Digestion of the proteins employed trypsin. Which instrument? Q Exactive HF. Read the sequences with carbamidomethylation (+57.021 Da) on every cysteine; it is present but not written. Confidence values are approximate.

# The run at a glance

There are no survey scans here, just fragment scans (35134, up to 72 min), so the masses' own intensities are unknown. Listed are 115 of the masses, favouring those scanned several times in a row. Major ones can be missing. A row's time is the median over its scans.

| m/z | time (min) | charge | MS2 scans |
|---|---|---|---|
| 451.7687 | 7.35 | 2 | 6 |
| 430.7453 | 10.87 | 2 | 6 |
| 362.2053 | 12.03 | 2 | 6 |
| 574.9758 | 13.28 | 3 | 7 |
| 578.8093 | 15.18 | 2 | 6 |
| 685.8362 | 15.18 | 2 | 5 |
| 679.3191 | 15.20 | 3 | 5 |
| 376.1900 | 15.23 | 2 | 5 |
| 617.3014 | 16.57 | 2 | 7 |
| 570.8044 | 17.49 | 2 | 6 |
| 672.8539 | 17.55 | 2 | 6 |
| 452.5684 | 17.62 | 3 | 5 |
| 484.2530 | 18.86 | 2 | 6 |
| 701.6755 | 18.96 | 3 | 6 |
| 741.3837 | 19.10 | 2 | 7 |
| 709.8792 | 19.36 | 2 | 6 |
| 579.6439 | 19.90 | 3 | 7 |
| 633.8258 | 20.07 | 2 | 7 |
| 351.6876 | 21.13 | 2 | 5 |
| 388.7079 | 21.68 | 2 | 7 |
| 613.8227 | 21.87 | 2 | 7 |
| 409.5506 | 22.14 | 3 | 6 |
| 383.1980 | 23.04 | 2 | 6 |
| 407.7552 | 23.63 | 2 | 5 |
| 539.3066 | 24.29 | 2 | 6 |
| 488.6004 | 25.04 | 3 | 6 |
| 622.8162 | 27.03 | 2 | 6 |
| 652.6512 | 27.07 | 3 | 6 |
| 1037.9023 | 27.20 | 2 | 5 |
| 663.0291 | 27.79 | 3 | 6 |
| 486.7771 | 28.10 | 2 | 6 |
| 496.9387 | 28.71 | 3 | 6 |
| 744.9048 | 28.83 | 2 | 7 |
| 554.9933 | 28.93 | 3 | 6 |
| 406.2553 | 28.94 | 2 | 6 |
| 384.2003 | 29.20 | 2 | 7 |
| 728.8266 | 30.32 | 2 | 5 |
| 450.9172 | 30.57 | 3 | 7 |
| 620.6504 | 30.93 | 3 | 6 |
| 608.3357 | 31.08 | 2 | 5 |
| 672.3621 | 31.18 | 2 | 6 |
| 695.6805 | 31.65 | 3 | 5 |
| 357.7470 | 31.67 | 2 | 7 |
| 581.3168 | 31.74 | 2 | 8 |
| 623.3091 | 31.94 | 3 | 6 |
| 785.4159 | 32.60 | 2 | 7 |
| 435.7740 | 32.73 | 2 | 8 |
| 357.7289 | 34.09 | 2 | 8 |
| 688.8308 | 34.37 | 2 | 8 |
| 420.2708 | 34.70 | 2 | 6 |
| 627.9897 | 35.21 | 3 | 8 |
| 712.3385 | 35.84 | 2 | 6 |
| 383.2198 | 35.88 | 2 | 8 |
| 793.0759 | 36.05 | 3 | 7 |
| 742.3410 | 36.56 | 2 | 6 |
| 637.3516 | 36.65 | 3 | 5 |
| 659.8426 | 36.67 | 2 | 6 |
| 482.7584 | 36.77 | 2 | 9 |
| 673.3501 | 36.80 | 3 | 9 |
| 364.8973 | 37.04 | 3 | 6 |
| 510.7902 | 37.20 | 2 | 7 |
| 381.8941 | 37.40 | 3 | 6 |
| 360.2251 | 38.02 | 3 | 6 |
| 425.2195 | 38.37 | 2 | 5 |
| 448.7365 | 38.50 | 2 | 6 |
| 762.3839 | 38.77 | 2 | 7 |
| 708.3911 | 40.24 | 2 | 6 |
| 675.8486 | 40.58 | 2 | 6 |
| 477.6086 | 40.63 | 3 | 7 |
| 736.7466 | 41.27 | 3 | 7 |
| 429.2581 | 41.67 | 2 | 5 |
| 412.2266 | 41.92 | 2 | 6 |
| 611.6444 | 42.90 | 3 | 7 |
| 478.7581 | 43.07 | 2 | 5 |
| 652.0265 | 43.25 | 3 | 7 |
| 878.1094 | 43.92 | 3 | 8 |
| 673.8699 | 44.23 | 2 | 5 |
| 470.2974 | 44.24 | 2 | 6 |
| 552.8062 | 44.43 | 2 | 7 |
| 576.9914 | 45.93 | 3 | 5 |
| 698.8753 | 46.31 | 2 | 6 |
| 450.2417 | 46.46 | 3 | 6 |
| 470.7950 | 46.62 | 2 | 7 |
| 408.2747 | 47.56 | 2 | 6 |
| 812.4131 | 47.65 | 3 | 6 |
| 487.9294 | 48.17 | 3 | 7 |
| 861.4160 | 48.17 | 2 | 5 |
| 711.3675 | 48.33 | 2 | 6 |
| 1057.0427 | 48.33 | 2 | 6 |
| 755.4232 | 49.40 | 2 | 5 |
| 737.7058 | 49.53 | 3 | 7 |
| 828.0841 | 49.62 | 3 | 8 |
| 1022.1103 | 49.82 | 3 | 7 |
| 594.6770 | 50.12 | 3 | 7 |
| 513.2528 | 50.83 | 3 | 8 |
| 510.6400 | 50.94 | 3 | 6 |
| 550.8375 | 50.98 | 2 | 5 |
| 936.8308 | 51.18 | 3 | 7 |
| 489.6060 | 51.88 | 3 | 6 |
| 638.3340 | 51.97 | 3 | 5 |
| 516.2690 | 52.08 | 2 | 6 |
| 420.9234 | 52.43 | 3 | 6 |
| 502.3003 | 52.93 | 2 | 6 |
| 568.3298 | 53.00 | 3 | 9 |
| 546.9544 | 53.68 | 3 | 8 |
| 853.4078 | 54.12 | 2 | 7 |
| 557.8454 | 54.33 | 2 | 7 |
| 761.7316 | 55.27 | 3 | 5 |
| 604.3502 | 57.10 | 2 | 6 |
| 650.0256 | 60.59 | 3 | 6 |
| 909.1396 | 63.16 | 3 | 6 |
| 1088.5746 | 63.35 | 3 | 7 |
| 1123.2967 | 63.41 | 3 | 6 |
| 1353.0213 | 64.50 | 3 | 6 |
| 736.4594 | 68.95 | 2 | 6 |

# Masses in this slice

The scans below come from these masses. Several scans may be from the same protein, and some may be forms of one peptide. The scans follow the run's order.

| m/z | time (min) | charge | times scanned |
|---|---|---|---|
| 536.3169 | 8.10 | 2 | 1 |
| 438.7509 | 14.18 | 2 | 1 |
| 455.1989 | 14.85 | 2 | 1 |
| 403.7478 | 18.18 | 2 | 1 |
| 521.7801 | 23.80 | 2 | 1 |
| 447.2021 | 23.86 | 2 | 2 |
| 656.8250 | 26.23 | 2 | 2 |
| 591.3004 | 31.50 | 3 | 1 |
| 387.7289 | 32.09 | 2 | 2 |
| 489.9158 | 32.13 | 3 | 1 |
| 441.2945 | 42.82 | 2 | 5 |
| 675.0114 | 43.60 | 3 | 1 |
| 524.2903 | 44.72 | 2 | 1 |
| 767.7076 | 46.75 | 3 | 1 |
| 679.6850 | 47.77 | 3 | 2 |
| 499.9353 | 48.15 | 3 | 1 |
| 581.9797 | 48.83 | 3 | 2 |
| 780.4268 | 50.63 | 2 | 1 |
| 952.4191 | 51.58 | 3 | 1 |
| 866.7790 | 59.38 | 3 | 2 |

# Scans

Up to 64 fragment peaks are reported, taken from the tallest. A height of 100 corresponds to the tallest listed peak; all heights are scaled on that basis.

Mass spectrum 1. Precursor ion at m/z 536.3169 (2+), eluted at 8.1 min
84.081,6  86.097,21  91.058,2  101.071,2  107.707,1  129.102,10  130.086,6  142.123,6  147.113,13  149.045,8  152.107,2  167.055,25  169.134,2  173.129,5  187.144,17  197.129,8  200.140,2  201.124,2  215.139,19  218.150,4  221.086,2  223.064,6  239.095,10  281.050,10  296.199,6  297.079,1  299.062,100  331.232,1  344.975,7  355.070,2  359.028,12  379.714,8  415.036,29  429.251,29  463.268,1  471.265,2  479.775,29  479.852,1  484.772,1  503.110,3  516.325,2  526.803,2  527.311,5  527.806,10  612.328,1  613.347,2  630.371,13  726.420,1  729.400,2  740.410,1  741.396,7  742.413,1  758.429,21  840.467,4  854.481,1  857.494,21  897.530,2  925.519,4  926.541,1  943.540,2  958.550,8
Identified fragments:
K-NH3 immonium: 84.081
L/I immonium: 86.097
Q immonium: 101.071
y1-H2O: 129.102
y1-NH3: 130.086
y1: 147.113
a2: 187.144
b2-H2O: 197.129
y2-H2O: 200.140
y2-NH3: 201.124
b2: 215.139
y2: 218.150
b3-H2O: 296.199
y6^2: 379.714
y7^2: 429.251
b8^2: 463.268
y8-NH3^2: 471.265
y8^2: 479.775
y4: 516.325
precursor-H2O^2: 527.311
precursor-NH3^2: 527.806
y5-NH3: 613.347
y5: 630.371
b6: 726.420
y6-NH3: 741.396
y6: 758.429
y7-NH3: 840.467
b7: 854.481
y7: 857.494
a8: 897.530
b8: 925.519
y8: 958.550
Best match: LTVQNR[+14.0157]QAK
Reliability: 0.90
Close rivals: nothing close

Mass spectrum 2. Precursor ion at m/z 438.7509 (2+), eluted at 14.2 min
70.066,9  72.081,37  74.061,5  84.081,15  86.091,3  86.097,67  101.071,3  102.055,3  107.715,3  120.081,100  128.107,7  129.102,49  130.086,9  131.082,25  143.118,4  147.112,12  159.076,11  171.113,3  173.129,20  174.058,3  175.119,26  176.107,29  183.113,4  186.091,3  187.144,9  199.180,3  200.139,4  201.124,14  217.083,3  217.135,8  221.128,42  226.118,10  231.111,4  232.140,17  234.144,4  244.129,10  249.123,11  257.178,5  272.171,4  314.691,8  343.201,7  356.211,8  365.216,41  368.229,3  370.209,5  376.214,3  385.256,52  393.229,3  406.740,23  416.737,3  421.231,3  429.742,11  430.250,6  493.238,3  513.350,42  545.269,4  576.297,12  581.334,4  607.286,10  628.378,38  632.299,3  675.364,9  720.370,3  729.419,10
Identified fragments:
P immonium: 70.066
T immonium: 74.061
K-NH3 immonium: 84.081
L/I immonium: 86.097
F immonium: 120.081
y1: 175.119
internal TD: 217.083
a2: 221.128
b2-H2O: 231.111
internal DK: 244.129
b2: 249.123
y4^2: 257.178
y5^2: 314.691
y6-H2O^2: 356.211
y6^2: 365.216
y3-NH3: 368.229
y3: 385.256
precursor-H2O^2: 429.742
y4: 513.350
y5: 628.378
y6: 729.419
Best match: FTDKPLR
Reliability: 0.70
Close rivals: none of these (confidence 0.30)

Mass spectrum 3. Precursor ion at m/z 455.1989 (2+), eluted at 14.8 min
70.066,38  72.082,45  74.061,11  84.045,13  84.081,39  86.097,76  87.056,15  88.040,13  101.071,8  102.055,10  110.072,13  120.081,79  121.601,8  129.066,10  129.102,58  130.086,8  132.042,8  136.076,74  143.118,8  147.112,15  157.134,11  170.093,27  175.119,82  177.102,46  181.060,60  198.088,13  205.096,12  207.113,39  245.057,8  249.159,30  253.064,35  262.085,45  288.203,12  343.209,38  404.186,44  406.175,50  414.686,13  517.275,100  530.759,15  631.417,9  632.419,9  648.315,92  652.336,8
Identified fragments:
L/I immonium: 86.097
a1: 87.056
D immonium: 88.040
y1: 175.119
b2-CH4SO: 198.088
b2-NH3: 245.057
b2: 262.085
y3: 404.186
y4: 517.275
y5: 648.315
Best match: NM[+15.9949]MLNDR
Reliability: 0.70
Close rivals: none of these (confidence 0.30)

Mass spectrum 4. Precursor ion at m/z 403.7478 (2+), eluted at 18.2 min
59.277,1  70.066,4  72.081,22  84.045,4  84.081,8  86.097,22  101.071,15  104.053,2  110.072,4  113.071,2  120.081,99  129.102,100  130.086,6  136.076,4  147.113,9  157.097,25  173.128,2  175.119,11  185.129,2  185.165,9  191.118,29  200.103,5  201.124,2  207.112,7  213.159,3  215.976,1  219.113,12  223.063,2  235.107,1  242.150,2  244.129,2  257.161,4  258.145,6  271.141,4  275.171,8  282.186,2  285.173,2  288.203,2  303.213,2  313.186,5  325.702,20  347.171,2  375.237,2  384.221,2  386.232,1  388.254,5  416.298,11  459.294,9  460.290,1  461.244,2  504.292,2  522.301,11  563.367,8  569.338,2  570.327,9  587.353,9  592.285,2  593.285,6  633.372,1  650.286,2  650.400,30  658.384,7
Identified fragments:
V immonium: 72.081
K-NH3 immonium: 84.081
L/I immonium: 86.097
F immonium: 120.081
a2: 129.102
b2: 157.097
y1: 175.119
internal SF-CO: 207.112
internal SF: 235.107
b3: 244.129
y4^2: 282.186
y2: 288.203
y5^2: 325.702
y6^2: 375.237
y3: 416.298
y4: 563.367
y5-NH3: 633.372
y5: 650.400
Best match: GVSFKIR
Reliability: 0.85
Close rivals: none of these (confidence 0.15)

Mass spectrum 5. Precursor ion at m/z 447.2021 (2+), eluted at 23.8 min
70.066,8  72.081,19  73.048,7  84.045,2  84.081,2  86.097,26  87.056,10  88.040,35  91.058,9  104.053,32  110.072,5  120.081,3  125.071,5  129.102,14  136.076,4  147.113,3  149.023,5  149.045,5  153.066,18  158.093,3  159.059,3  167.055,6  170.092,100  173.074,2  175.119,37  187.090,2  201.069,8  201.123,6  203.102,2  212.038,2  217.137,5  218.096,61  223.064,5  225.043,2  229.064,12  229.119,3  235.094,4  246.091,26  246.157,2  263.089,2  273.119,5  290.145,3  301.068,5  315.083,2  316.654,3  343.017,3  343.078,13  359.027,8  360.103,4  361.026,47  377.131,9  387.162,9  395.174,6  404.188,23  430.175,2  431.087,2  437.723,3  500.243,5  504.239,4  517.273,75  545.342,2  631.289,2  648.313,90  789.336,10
Identified fragments:
L/I immonium: 86.097
a1: 87.056
D immonium: 88.040
M immonium: 104.053
y1-NH3: 158.093
y1: 175.119
a2: 218.096
b2-NH3: 229.064
internal MM-CO: 235.094
b2: 246.091
internal MM: 263.089
y2-NH3: 273.119
y2: 290.145
b3-NH3: 360.103
b3: 377.131
y3-NH3: 387.162
y3: 404.188
y4-NH3: 500.243
y4: 517.273
y5-NH3: 631.289
y5: 648.313
Best match: NMMLNDR
Reliability: 0.90
Close rivals: nothing close

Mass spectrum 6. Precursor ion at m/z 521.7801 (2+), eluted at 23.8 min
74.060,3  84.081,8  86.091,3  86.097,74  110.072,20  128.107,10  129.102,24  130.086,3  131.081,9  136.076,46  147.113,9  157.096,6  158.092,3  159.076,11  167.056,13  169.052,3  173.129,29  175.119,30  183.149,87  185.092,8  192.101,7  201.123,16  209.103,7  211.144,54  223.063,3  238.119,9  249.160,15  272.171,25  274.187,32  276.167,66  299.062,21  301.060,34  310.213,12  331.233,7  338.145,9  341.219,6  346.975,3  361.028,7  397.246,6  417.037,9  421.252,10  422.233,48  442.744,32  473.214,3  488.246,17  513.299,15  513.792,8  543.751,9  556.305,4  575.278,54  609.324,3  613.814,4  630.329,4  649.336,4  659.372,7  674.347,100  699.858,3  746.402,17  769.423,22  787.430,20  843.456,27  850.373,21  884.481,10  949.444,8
Identified fragments:
T immonium: 74.060
L/I immonium: 86.097
y1-NH3: 158.092
y1: 175.119
y2: 272.171
y4: 488.246
y5: 575.278
y6: 674.347
Best match: GLTPVSESPR
Reliability: 0.55
Close rivals: GTLPVSESPR (confidence 0.15); none of these (confidence 0.30)
The peaks leave doubt about the order of one residue pair.

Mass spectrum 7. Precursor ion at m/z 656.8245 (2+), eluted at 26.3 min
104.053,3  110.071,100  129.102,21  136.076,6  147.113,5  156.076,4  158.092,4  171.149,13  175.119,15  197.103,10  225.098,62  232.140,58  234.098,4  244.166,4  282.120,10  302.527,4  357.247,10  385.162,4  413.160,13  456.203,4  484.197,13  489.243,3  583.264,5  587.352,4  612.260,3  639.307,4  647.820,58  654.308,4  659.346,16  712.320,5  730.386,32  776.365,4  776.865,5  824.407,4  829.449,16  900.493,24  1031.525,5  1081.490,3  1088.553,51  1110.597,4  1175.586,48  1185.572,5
Identified fragments:
M immonium: 104.053
H immonium: 110.071
y1-NH3: 158.092
y1: 175.119
a2: 197.103
b2: 225.098
y2: 232.140
b3: 282.120
a4: 385.162
b4: 413.160
a5: 456.203
b5: 484.197
y5: 489.243
b6: 583.264
precursor-H2O^2: 647.820
b7: 654.308
y7: 659.346
y8: 730.386
b9: 824.407
y9: 829.449
y10: 900.493
y11: 1031.525
y12: 1088.553
Best match: H[+15.9949]AGMAVAGLAADGR
Reliability: 0.99
Close rivals: nothing close

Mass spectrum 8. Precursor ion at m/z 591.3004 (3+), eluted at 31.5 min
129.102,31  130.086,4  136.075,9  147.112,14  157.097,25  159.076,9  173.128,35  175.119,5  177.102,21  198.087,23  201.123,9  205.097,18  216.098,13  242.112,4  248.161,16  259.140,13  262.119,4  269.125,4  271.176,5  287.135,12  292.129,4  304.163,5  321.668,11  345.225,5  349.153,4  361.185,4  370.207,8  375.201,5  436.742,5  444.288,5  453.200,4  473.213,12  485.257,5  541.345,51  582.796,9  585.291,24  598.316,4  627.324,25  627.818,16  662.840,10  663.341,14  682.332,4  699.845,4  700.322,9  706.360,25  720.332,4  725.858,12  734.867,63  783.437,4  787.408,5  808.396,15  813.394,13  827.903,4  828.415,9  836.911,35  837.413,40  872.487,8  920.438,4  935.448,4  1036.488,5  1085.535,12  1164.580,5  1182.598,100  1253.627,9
Identified fragments:
a2: 129.102
y1-NH3: 130.086
Y immonium: 136.075
y1: 147.112
b2: 157.097
internal SA: 159.076
internal GF-CO: 177.102
internal GSA-H2O: 198.087
internal GF: 205.097
internal GSA: 216.098
internal PGS: 242.112
y2: 248.161
internal GFG: 262.119
internal GSAA: 287.135
internal FGS: 292.129
b3: 304.163
internal GFGS: 349.153
b4: 361.185
internal PGSK: 370.207
y11-H2O^2: 582.796
y5: 585.291
internal PGSKLD: 598.316
y12^2: 627.324
y13^2: 662.840
y13^2 13C: 663.341
y6: 700.322
y14^2: 706.360
y15-H2O^2: 725.858
y15^2: 734.867
y16^2: 808.396
y7: 813.394
y17-H2O^2: 827.903
y17-NH3^2: 828.415
y17^2: 836.911
y17^2 13C: 837.413
y10: 1085.535
y11-H2O: 1164.580
y11: 1182.598
y12: 1253.627
Best match: VGFGSAAPGSKLDSSYTK
Reliability: 0.99
Close rivals: nothing close

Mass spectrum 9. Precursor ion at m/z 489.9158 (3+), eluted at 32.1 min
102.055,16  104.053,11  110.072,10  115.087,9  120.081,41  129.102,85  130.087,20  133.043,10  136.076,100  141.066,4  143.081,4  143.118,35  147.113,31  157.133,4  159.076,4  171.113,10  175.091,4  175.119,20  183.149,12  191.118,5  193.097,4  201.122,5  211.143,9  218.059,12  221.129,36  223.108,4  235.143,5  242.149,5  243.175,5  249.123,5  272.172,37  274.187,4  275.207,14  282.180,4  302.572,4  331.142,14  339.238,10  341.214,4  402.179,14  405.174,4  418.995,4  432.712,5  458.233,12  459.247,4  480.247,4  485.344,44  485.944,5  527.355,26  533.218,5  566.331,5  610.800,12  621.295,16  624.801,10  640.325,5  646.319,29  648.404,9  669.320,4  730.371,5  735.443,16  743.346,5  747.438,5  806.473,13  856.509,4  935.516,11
Identified fragments:
E immonium: 102.055
M immonium: 104.053
y1-H2O: 129.102
y1-NH3: 130.087
a1: 133.043
Y immonium: 136.076
y1: 147.113
b2: 218.059
internal GIA: 242.149
y4^2: 243.175
y2: 275.207
b3: 331.142
internal PIK: 339.238
b4: 402.179
y4: 485.344
b5: 533.218
y5: 648.404
y6: 735.443
y7: 806.473
y8: 935.516
Best match: CGIAMEASYPIKK
Reliability: 0.99
Close rivals: nothing close

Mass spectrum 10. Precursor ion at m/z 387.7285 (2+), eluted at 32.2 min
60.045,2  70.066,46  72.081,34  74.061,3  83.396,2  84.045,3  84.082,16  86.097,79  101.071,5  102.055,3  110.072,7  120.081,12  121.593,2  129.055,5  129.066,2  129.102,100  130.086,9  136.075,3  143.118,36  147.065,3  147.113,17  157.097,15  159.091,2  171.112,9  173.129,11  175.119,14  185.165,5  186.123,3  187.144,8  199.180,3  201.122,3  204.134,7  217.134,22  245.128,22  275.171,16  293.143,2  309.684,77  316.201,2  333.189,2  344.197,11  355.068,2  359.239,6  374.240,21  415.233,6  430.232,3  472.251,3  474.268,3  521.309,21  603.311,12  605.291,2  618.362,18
Identified fragments:
P immonium: 70.066
V immonium: 72.081
K-NH3 immonium: 84.082
internal AG-CO: 101.071
F immonium: 120.081
internal AG: 129.066
a2: 129.102
y1-NH3: 130.086
internal VA-CO: 143.118
y1: 147.113
b2: 157.097
internal VA: 171.112
y2-H2O: 186.123
y2: 204.134
internal PF-CO: 217.134
internal PF: 245.128
y3: 275.171
y6^2: 309.684
internal VPF: 344.197
y4: 374.240
internal PFVA: 415.233
y5: 521.309
y6: 618.362
Best match: GVPFVAGK
Reliability: 0.99
Close rivals: nothing close

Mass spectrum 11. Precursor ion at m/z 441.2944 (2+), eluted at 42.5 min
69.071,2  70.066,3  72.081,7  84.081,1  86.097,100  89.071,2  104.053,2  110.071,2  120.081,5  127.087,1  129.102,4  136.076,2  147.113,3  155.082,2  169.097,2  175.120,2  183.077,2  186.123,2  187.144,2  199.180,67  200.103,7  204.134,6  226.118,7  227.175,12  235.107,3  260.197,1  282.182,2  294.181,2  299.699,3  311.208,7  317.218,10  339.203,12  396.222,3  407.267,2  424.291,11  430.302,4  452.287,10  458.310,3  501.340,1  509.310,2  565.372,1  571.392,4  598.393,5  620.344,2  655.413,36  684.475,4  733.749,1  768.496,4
Identified fragments:
P immonium: 70.066
K-NH3 immonium: 84.081
L/I immonium: 86.097
internal GP-CO: 127.087
y1-H2O: 129.102
y1: 147.113
internal GP: 155.082
internal PA: 169.097
y2-H2O: 186.123
a2: 199.180
y2: 204.134
internal GPA: 226.118
b2: 227.175
internal PAL: 282.182
y6^2: 299.699
y3: 317.218
internal IGPA: 339.203
a5: 424.291
y4: 430.302
b5: 452.287
y5: 501.340
b6: 565.372
y6: 598.393
y7: 655.413
y8: 768.496
Best match: IIGPALIGK
Reliability: 0.99
Close rivals: nothing close

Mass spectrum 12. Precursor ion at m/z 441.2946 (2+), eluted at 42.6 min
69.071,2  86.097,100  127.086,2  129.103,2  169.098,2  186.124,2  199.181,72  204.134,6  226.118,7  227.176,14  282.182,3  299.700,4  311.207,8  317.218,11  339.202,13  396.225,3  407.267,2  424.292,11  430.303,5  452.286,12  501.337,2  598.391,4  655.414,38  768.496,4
Same precursor as scan 11 and at about the same time. Recurring here: that scan's y2, y3, y4, y5, y6, y6^2, y7 and y8.
Identified fragments:
L/I immonium: 86.097
y1-H2O: 129.103
internal PA: 169.098
y2-H2O: 186.124
a2: 199.181
y2: 204.134
internal GPA: 226.118
b2: 227.176
internal PAL: 282.182
y6^2: 299.700
y3: 317.218
internal IGPA: 339.202
a5: 424.292
y4: 430.303
b5: 452.286
y5: 501.337
y6: 598.391
y7: 655.414
y8: 768.496
Best match: IIGPALIGK
Reliability: 0.99
Close rivals: nothing close

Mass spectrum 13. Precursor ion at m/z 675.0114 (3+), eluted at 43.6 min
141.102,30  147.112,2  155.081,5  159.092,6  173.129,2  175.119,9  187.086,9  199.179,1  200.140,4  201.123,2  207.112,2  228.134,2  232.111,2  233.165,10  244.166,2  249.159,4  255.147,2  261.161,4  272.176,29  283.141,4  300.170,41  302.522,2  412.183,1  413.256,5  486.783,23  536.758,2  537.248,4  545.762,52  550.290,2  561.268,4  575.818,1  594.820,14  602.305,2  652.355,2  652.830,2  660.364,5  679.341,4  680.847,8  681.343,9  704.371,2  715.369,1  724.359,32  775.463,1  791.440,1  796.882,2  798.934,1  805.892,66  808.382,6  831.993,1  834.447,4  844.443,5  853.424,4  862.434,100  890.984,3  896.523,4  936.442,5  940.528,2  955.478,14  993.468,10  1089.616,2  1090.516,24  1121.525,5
Identified fragments:
W immonium: 159.092
internal VT-CO: 173.129
y1: 175.119
internal VT: 201.123
a2: 272.176
b2: 300.170
b3: 413.256
y9^2: 486.783
y11^2: 594.820
y6: 660.364
y13^2: 680.847
y13^2 13C: 681.343
y14^2: 724.359
y15-H2O^2: 796.882
y15^2: 805.892
y16-H2O^2: 853.424
y16^2: 862.434
b8: 936.442
y17^2: 955.478
Best match: IWIYSGDTDGRVPVTSTR
Reliability: 0.99
Close rivals: nothing close

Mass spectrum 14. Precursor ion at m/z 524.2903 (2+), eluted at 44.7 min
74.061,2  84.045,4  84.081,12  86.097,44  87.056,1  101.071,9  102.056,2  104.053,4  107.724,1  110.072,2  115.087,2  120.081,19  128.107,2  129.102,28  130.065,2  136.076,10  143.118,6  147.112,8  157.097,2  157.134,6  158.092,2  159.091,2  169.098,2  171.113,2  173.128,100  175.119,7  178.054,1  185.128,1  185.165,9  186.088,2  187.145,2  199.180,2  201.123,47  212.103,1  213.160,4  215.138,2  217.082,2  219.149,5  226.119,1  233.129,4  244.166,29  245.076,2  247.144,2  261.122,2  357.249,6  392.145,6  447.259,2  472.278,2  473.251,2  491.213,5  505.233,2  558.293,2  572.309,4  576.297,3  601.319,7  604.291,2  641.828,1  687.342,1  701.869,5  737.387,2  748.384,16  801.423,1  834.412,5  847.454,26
Identified fragments:
E-H2O immonium: 84.045
K-NH3 immonium: 84.081
L/I immonium: 86.097
E immonium: 102.056
F immonium: 120.081
y1-H2O: 129.102
y1: 147.112
a2: 173.128
internal IV-CO: 185.165
b2: 201.123
internal IV: 213.160
internal ED-CO: 217.082
internal VF-CO: 219.149
y2: 244.166
internal ED: 245.076
internal VF: 247.144
y3: 357.249
internal FED: 392.145
b4: 447.259
y4: 472.278
internal VFED: 491.213
b5-H2O: 558.293
b5: 576.297
y5: 601.319
y6: 748.384
y7: 847.454
Best match: SIVFEDLPK
Reliability: 0.99
Close rivals: nothing close

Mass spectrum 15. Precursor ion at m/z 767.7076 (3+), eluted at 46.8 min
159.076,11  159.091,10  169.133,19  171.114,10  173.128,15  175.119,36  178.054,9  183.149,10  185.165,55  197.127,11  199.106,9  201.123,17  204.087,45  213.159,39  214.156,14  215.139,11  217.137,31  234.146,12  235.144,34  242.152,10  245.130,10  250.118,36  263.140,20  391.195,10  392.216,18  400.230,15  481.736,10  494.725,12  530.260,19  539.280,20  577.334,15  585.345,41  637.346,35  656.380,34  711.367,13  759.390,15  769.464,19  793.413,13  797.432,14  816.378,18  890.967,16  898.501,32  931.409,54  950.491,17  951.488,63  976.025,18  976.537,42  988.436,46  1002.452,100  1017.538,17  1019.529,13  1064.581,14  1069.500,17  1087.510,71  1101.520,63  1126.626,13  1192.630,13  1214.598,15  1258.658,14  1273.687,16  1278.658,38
Identified fragments:
a2: 217.137
y2: 234.146
b2: 245.130
y4: 392.216
b8^2: 494.725
y5: 539.280
y7: 816.378
y8: 931.409
b8: 988.436
y9: 1002.452
b9-H2O: 1069.500
b9: 1087.510
y10: 1101.520
y11: 1214.598
Best match: LMENEKNEVIVADNYFTGSK
Reliability: 0.99
Close rivals: nothing close

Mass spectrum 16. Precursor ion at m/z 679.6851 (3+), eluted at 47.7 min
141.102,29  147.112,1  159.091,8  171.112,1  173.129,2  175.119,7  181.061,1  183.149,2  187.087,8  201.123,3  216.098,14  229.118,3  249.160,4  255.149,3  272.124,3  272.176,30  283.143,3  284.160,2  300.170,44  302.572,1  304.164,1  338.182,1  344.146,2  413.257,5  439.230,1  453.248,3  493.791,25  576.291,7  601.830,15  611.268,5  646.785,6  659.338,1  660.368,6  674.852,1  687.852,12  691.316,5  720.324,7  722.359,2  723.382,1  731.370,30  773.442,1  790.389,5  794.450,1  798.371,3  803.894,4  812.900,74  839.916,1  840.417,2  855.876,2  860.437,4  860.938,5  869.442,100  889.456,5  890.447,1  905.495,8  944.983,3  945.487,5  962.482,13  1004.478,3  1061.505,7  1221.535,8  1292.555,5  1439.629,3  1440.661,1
Relative to scan 13, this peptide measures about 14.02 Da heavier. Shared peaks include that scan's b2, b3, y1 and y6. Shifted by that mass, divided by the ion's charge: that scan's y9^2 to 493.791, y11^2 to 601.830, y13^2 to 687.852, y14^2 to 731.370, y15^2 to 812.900.
Identified fragments:
W immonium: 159.091
internal VT-CO: 173.129
y1: 175.119
internal VT: 201.123
a2: 272.176
b2: 300.170
b3: 413.257
y9^2: 493.791
y11^2: 601.830
y12^2: 659.338
y6: 660.368
y13^2: 687.852
y14-H2O^2: 722.359
y14^2: 731.370
y15-H2O^2: 803.894
y15^2: 812.900
y16-H2O^2: 860.437
y16-H2O^2 13C: 860.938
y16^2: 869.442
y17^2: 962.482
Best match: IWIYSGDTDGR[+14.0157]VPVTSTR
Reliability: 0.75
Close rivals: none of these (confidence 0.25)

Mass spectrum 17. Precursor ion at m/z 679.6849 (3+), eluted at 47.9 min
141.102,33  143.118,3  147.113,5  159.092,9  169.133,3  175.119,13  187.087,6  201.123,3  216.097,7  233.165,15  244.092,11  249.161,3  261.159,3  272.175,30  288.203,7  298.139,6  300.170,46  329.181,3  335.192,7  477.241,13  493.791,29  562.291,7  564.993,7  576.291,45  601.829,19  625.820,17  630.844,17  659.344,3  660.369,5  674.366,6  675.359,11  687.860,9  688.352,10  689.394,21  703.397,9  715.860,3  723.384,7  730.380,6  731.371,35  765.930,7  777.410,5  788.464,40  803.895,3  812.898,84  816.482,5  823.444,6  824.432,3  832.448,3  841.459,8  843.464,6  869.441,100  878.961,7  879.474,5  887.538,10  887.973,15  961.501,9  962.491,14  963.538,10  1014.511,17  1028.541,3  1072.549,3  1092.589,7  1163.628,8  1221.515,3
Against scan 13, the neutral mass is about 14.02 Da heavier. Recurring here: scan 13's b2, y1 and y6. Moved by the same mass, divided by the ion's charge: scan 13's y9^2 to 493.791, y11^2 to 601.829, y13^2 to 687.860, y14^2 to 731.371, y15^2 to 812.898.
Identified fragments:
W immonium: 159.092
y1: 175.119
internal VT: 201.123
a2: 272.175
b2: 300.170
y9^2: 493.791
y11^2: 601.829
y12^2: 659.344
y6: 660.369
y13^2: 687.860
y14^2: 731.371
y15-H2O^2: 803.895
y15^2: 812.898
y16^2: 869.441
y17^2: 962.491
Best match: IWIYSGDTDGR[+14.0157]VPVTSTR
Reliability: 0.80
Close rivals: none of these (confidence 0.20)

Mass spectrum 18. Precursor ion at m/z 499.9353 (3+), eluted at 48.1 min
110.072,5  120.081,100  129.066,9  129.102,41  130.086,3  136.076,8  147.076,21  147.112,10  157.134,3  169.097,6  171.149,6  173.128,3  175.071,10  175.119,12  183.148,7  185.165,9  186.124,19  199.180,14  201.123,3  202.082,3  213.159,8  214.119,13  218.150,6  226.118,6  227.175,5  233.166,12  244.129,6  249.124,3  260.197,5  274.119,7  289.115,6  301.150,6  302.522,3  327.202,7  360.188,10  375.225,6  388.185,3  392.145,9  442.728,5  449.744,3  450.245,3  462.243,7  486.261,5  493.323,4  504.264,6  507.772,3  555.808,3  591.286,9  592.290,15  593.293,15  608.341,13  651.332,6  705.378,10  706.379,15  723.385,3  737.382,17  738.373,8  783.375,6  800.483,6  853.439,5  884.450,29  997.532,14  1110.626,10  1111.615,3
Identified fragments:
F immonium: 120.081
y1-H2O: 129.102
y1-NH3: 130.086
a2: 147.076
y1: 147.112
b2: 175.071
internal VL-CO: 185.165
internal NV-CO: 186.124
internal LL-CO: 199.180
y2-NH3: 201.123
internal SN: 202.082
internal VL: 213.159
internal NV: 214.119
y2: 218.150
internal LL: 227.175
b3: 289.115
internal SNV: 301.150
internal NVL: 327.202
y6-H2O^2: 360.188
b4: 388.185
internal FED: 392.145
y7^2: 442.728
y9^2: 555.808
y5: 608.341
y6: 737.382
y7: 884.450
y8: 997.532
y9: 1110.626
Best match: SSNVLLFEDFKAK
Reliability: 0.50
Close rivals: SSNVLIFEDFKAK (confidence 0.50)
The I/L forms fit the peaks equally well.

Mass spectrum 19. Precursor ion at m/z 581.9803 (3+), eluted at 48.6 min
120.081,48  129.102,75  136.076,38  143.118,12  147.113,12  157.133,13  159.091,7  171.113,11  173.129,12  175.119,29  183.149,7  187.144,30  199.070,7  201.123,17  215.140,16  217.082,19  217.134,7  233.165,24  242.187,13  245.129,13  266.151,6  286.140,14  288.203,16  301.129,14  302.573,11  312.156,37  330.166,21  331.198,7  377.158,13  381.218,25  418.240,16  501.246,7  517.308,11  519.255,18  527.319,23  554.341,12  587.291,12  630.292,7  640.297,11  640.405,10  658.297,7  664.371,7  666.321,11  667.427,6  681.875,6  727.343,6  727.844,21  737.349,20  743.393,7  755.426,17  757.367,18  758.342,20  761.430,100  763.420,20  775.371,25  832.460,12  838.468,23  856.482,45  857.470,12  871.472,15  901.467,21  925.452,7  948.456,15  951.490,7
Identified fragments:
Y immonium: 136.076
y2-H2O: 201.123
b2: 242.187
internal GLD: 286.140
internal IDT-H2O: 312.156
internal IDT: 330.166
y4-H2O: 501.246
y4: 519.255
b5: 527.319
y5-NH3: 630.292
b6: 640.405
b12^2: 681.875
b7: 755.426
y6-H2O: 757.367
y6-NH3: 758.342
y6: 775.371
b8-H2O: 838.468
b8: 856.482
Best match: LKGLDIDTIQQHYTV
Reliability: 0.99
Close rivals: nothing close

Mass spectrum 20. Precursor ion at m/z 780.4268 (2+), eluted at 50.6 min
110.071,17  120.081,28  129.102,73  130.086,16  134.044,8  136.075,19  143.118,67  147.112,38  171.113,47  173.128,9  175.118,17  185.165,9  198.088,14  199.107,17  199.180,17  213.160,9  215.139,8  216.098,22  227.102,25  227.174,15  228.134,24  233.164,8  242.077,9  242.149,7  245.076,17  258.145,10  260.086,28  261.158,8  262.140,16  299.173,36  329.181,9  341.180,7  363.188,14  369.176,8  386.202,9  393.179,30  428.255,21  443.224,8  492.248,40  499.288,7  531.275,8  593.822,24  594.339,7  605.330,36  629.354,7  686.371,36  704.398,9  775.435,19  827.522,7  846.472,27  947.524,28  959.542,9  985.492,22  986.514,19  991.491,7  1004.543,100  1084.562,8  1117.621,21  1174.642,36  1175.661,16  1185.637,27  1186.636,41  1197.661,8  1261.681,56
Identified fragments:
y1-H2O: 129.102
y1-NH3: 130.086
a2: 143.118
y1: 147.112
b2: 171.113
internal VI-CO: 185.165
internal QS-H2O: 198.088
internal VI: 213.160
internal QS: 216.098
internal VQ: 228.134
internal AAV: 242.149
internal SGL: 258.145
y2: 262.140
b3: 299.173
internal GLGT: 329.181
b4-NH3: 369.176
b4: 386.202
y3: 393.179
b5: 443.224
y4: 492.248
y5: 605.330
y14-H2O^2: 686.371
y6: 704.398
y7: 775.435
y8: 846.472
y9: 947.524
y10: 1004.543
y11: 1117.621
y12: 1174.642
y13: 1261.681
Best match: AVQSGLGTAAVIVMDK
Reliability: 0.99
Close rivals: nothing close

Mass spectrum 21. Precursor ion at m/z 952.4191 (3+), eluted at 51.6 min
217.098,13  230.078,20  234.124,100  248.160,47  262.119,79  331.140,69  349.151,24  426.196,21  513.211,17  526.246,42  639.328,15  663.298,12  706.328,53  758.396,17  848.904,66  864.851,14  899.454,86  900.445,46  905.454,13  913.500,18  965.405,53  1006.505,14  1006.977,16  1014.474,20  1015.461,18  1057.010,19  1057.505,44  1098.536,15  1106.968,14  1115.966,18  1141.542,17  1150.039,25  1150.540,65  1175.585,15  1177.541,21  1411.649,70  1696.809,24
Identified fragments:
a2: 234.124
y2: 248.160
b2: 262.119
b3-H2O: 331.140
b3: 349.151
internal DPHY: 513.211
y4: 526.246
y5: 639.328
y11^2: 706.328
y7: 899.454
y16^2: 965.405
y8: 1014.474
y19-H2O^2: 1106.968
y19^2: 1115.966
y9: 1177.541
y11: 1411.649
Best match: NFSYLN[+0.9840]SVSNSDDPHYDPYIYDTK
Reliability: 0.75
Close rivals: NFSYLNSVSNSDDPHYDPYIYDTK as its M+1 isotope (confidence 0.10); none of these (confidence 0.15)
Either deamidation, or the instrument picked a heavier isotope.

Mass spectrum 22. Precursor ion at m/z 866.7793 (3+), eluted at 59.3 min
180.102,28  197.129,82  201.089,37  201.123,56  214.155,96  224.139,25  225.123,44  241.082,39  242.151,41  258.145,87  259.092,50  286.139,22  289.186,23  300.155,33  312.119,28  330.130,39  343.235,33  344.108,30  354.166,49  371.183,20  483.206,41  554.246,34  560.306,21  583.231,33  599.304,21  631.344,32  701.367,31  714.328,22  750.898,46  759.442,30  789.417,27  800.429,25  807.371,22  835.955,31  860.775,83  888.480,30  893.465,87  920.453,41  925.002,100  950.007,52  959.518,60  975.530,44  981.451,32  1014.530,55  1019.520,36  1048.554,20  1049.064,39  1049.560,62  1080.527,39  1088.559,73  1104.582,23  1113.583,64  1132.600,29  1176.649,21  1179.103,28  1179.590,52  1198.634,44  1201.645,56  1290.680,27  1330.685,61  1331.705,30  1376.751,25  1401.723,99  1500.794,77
Identified fragments:
internal AE: 201.089
y2-NH3: 201.123
a2: 214.155
b2-H2O: 224.139
b2-NH3: 225.123
b2: 242.151
internal EK: 258.145
y3: 289.186
internal IDA: 300.155
internal EAE-H2O: 312.119
internal EAE: 330.130
b3-NH3: 354.166
y6: 560.306
y7: 631.344
y14^2: 701.367
y15^2: 750.898
y8: 759.442
precursor-H2O^3: 860.775
y9: 888.480
y10: 959.518
y21-NH3^2: 1048.554
y21-NH3^2 13C: 1049.064
y21-NH3^2 13C2: 1049.560
b10-H2O: 1080.527
y11: 1088.559
y23^2: 1179.103
b11-H2O: 1179.590
y12: 1201.645
y13: 1330.685
y14: 1401.723
y15: 1500.794
Best match: QLEDAEIDAIVAEIEAEKAAAEAAK
Reliability: 0.99
Close rivals: nothing close

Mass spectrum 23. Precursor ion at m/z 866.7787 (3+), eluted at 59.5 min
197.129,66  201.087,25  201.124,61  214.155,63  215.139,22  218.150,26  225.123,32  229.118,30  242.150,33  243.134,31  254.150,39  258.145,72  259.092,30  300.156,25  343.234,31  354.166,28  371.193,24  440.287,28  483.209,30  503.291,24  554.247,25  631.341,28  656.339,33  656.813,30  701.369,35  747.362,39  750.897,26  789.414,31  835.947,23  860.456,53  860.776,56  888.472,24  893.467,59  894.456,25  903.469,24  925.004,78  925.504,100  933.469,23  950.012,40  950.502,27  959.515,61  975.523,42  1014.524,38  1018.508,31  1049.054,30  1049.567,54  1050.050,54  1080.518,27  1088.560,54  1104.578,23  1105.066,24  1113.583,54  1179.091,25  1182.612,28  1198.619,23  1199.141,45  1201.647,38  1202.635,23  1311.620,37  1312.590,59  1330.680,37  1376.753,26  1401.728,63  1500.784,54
The same precursor as scan 22 and at about the same time. Shared peaks include scan 22's y11, y12, y13, y14, y14^2, y15, y15^2 and y23^2.
Identified fragments:
y2-NH3: 201.124
a2: 214.155
y2: 218.150
b2-NH3: 225.123
b2: 242.150
internal IDA: 300.156
b3-NH3: 354.166
b3: 371.193
y7: 631.341
y14^2: 701.369
y15^2: 750.897
precursor-H2O^3: 860.776
y9: 888.472
y10: 959.515
b10-H2O: 1080.518
y11: 1088.560
y23^2: 1179.091
y12: 1201.647
y13: 1330.680
y14: 1401.728
y15: 1500.784
Best match: QLEDAEIDAIVAEIEAEKAAAEAAK
Reliability: 0.90
Close rivals: nothing close

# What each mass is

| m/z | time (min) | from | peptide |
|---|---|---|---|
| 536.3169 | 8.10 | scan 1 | LTVQNR[+14.0157]QAK |
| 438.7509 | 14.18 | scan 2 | FTDKPLR (uncertain) |
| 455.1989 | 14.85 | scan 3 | NM[+15.9949]MLNDR (uncertain) |
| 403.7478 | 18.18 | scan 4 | GVSFKIR |
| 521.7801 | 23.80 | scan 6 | GLTPVSESPR (uncertain) |
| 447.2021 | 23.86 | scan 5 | NMMLNDR |
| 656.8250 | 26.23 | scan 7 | H[+15.9949]AGMAVAGLAADGR |
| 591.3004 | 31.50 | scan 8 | VGFGSAAPGSKLDSSYTK |
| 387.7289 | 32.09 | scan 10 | GVPFVAGK |
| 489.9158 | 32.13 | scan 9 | CGIAMEASYPIKK |
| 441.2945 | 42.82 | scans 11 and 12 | IIGPALIGK |
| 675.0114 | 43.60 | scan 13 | IWIYSGDTDGRVPVTSTR |
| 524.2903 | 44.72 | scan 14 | SIVFEDLPK |
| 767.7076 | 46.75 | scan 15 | LMENEKNEVIVADNYFTGSK |
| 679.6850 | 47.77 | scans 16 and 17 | IWIYSGDTDGR[+14.0157]VPVTSTR (uncertain) |
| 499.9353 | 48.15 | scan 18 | SSNVLLFEDFKAK (I or L uncertain) |
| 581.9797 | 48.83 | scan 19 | LKGLDIDTIQQHYTV |
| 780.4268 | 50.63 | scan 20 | AVQSGLGTAAVIVMDK |
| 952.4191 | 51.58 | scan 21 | NFSYLN[+0.9840]SVSNSDDPHYDPYIYDTK (uncertain) |
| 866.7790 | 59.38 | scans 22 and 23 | QLEDAEIDAIVAEIEAEKAAAEAAK |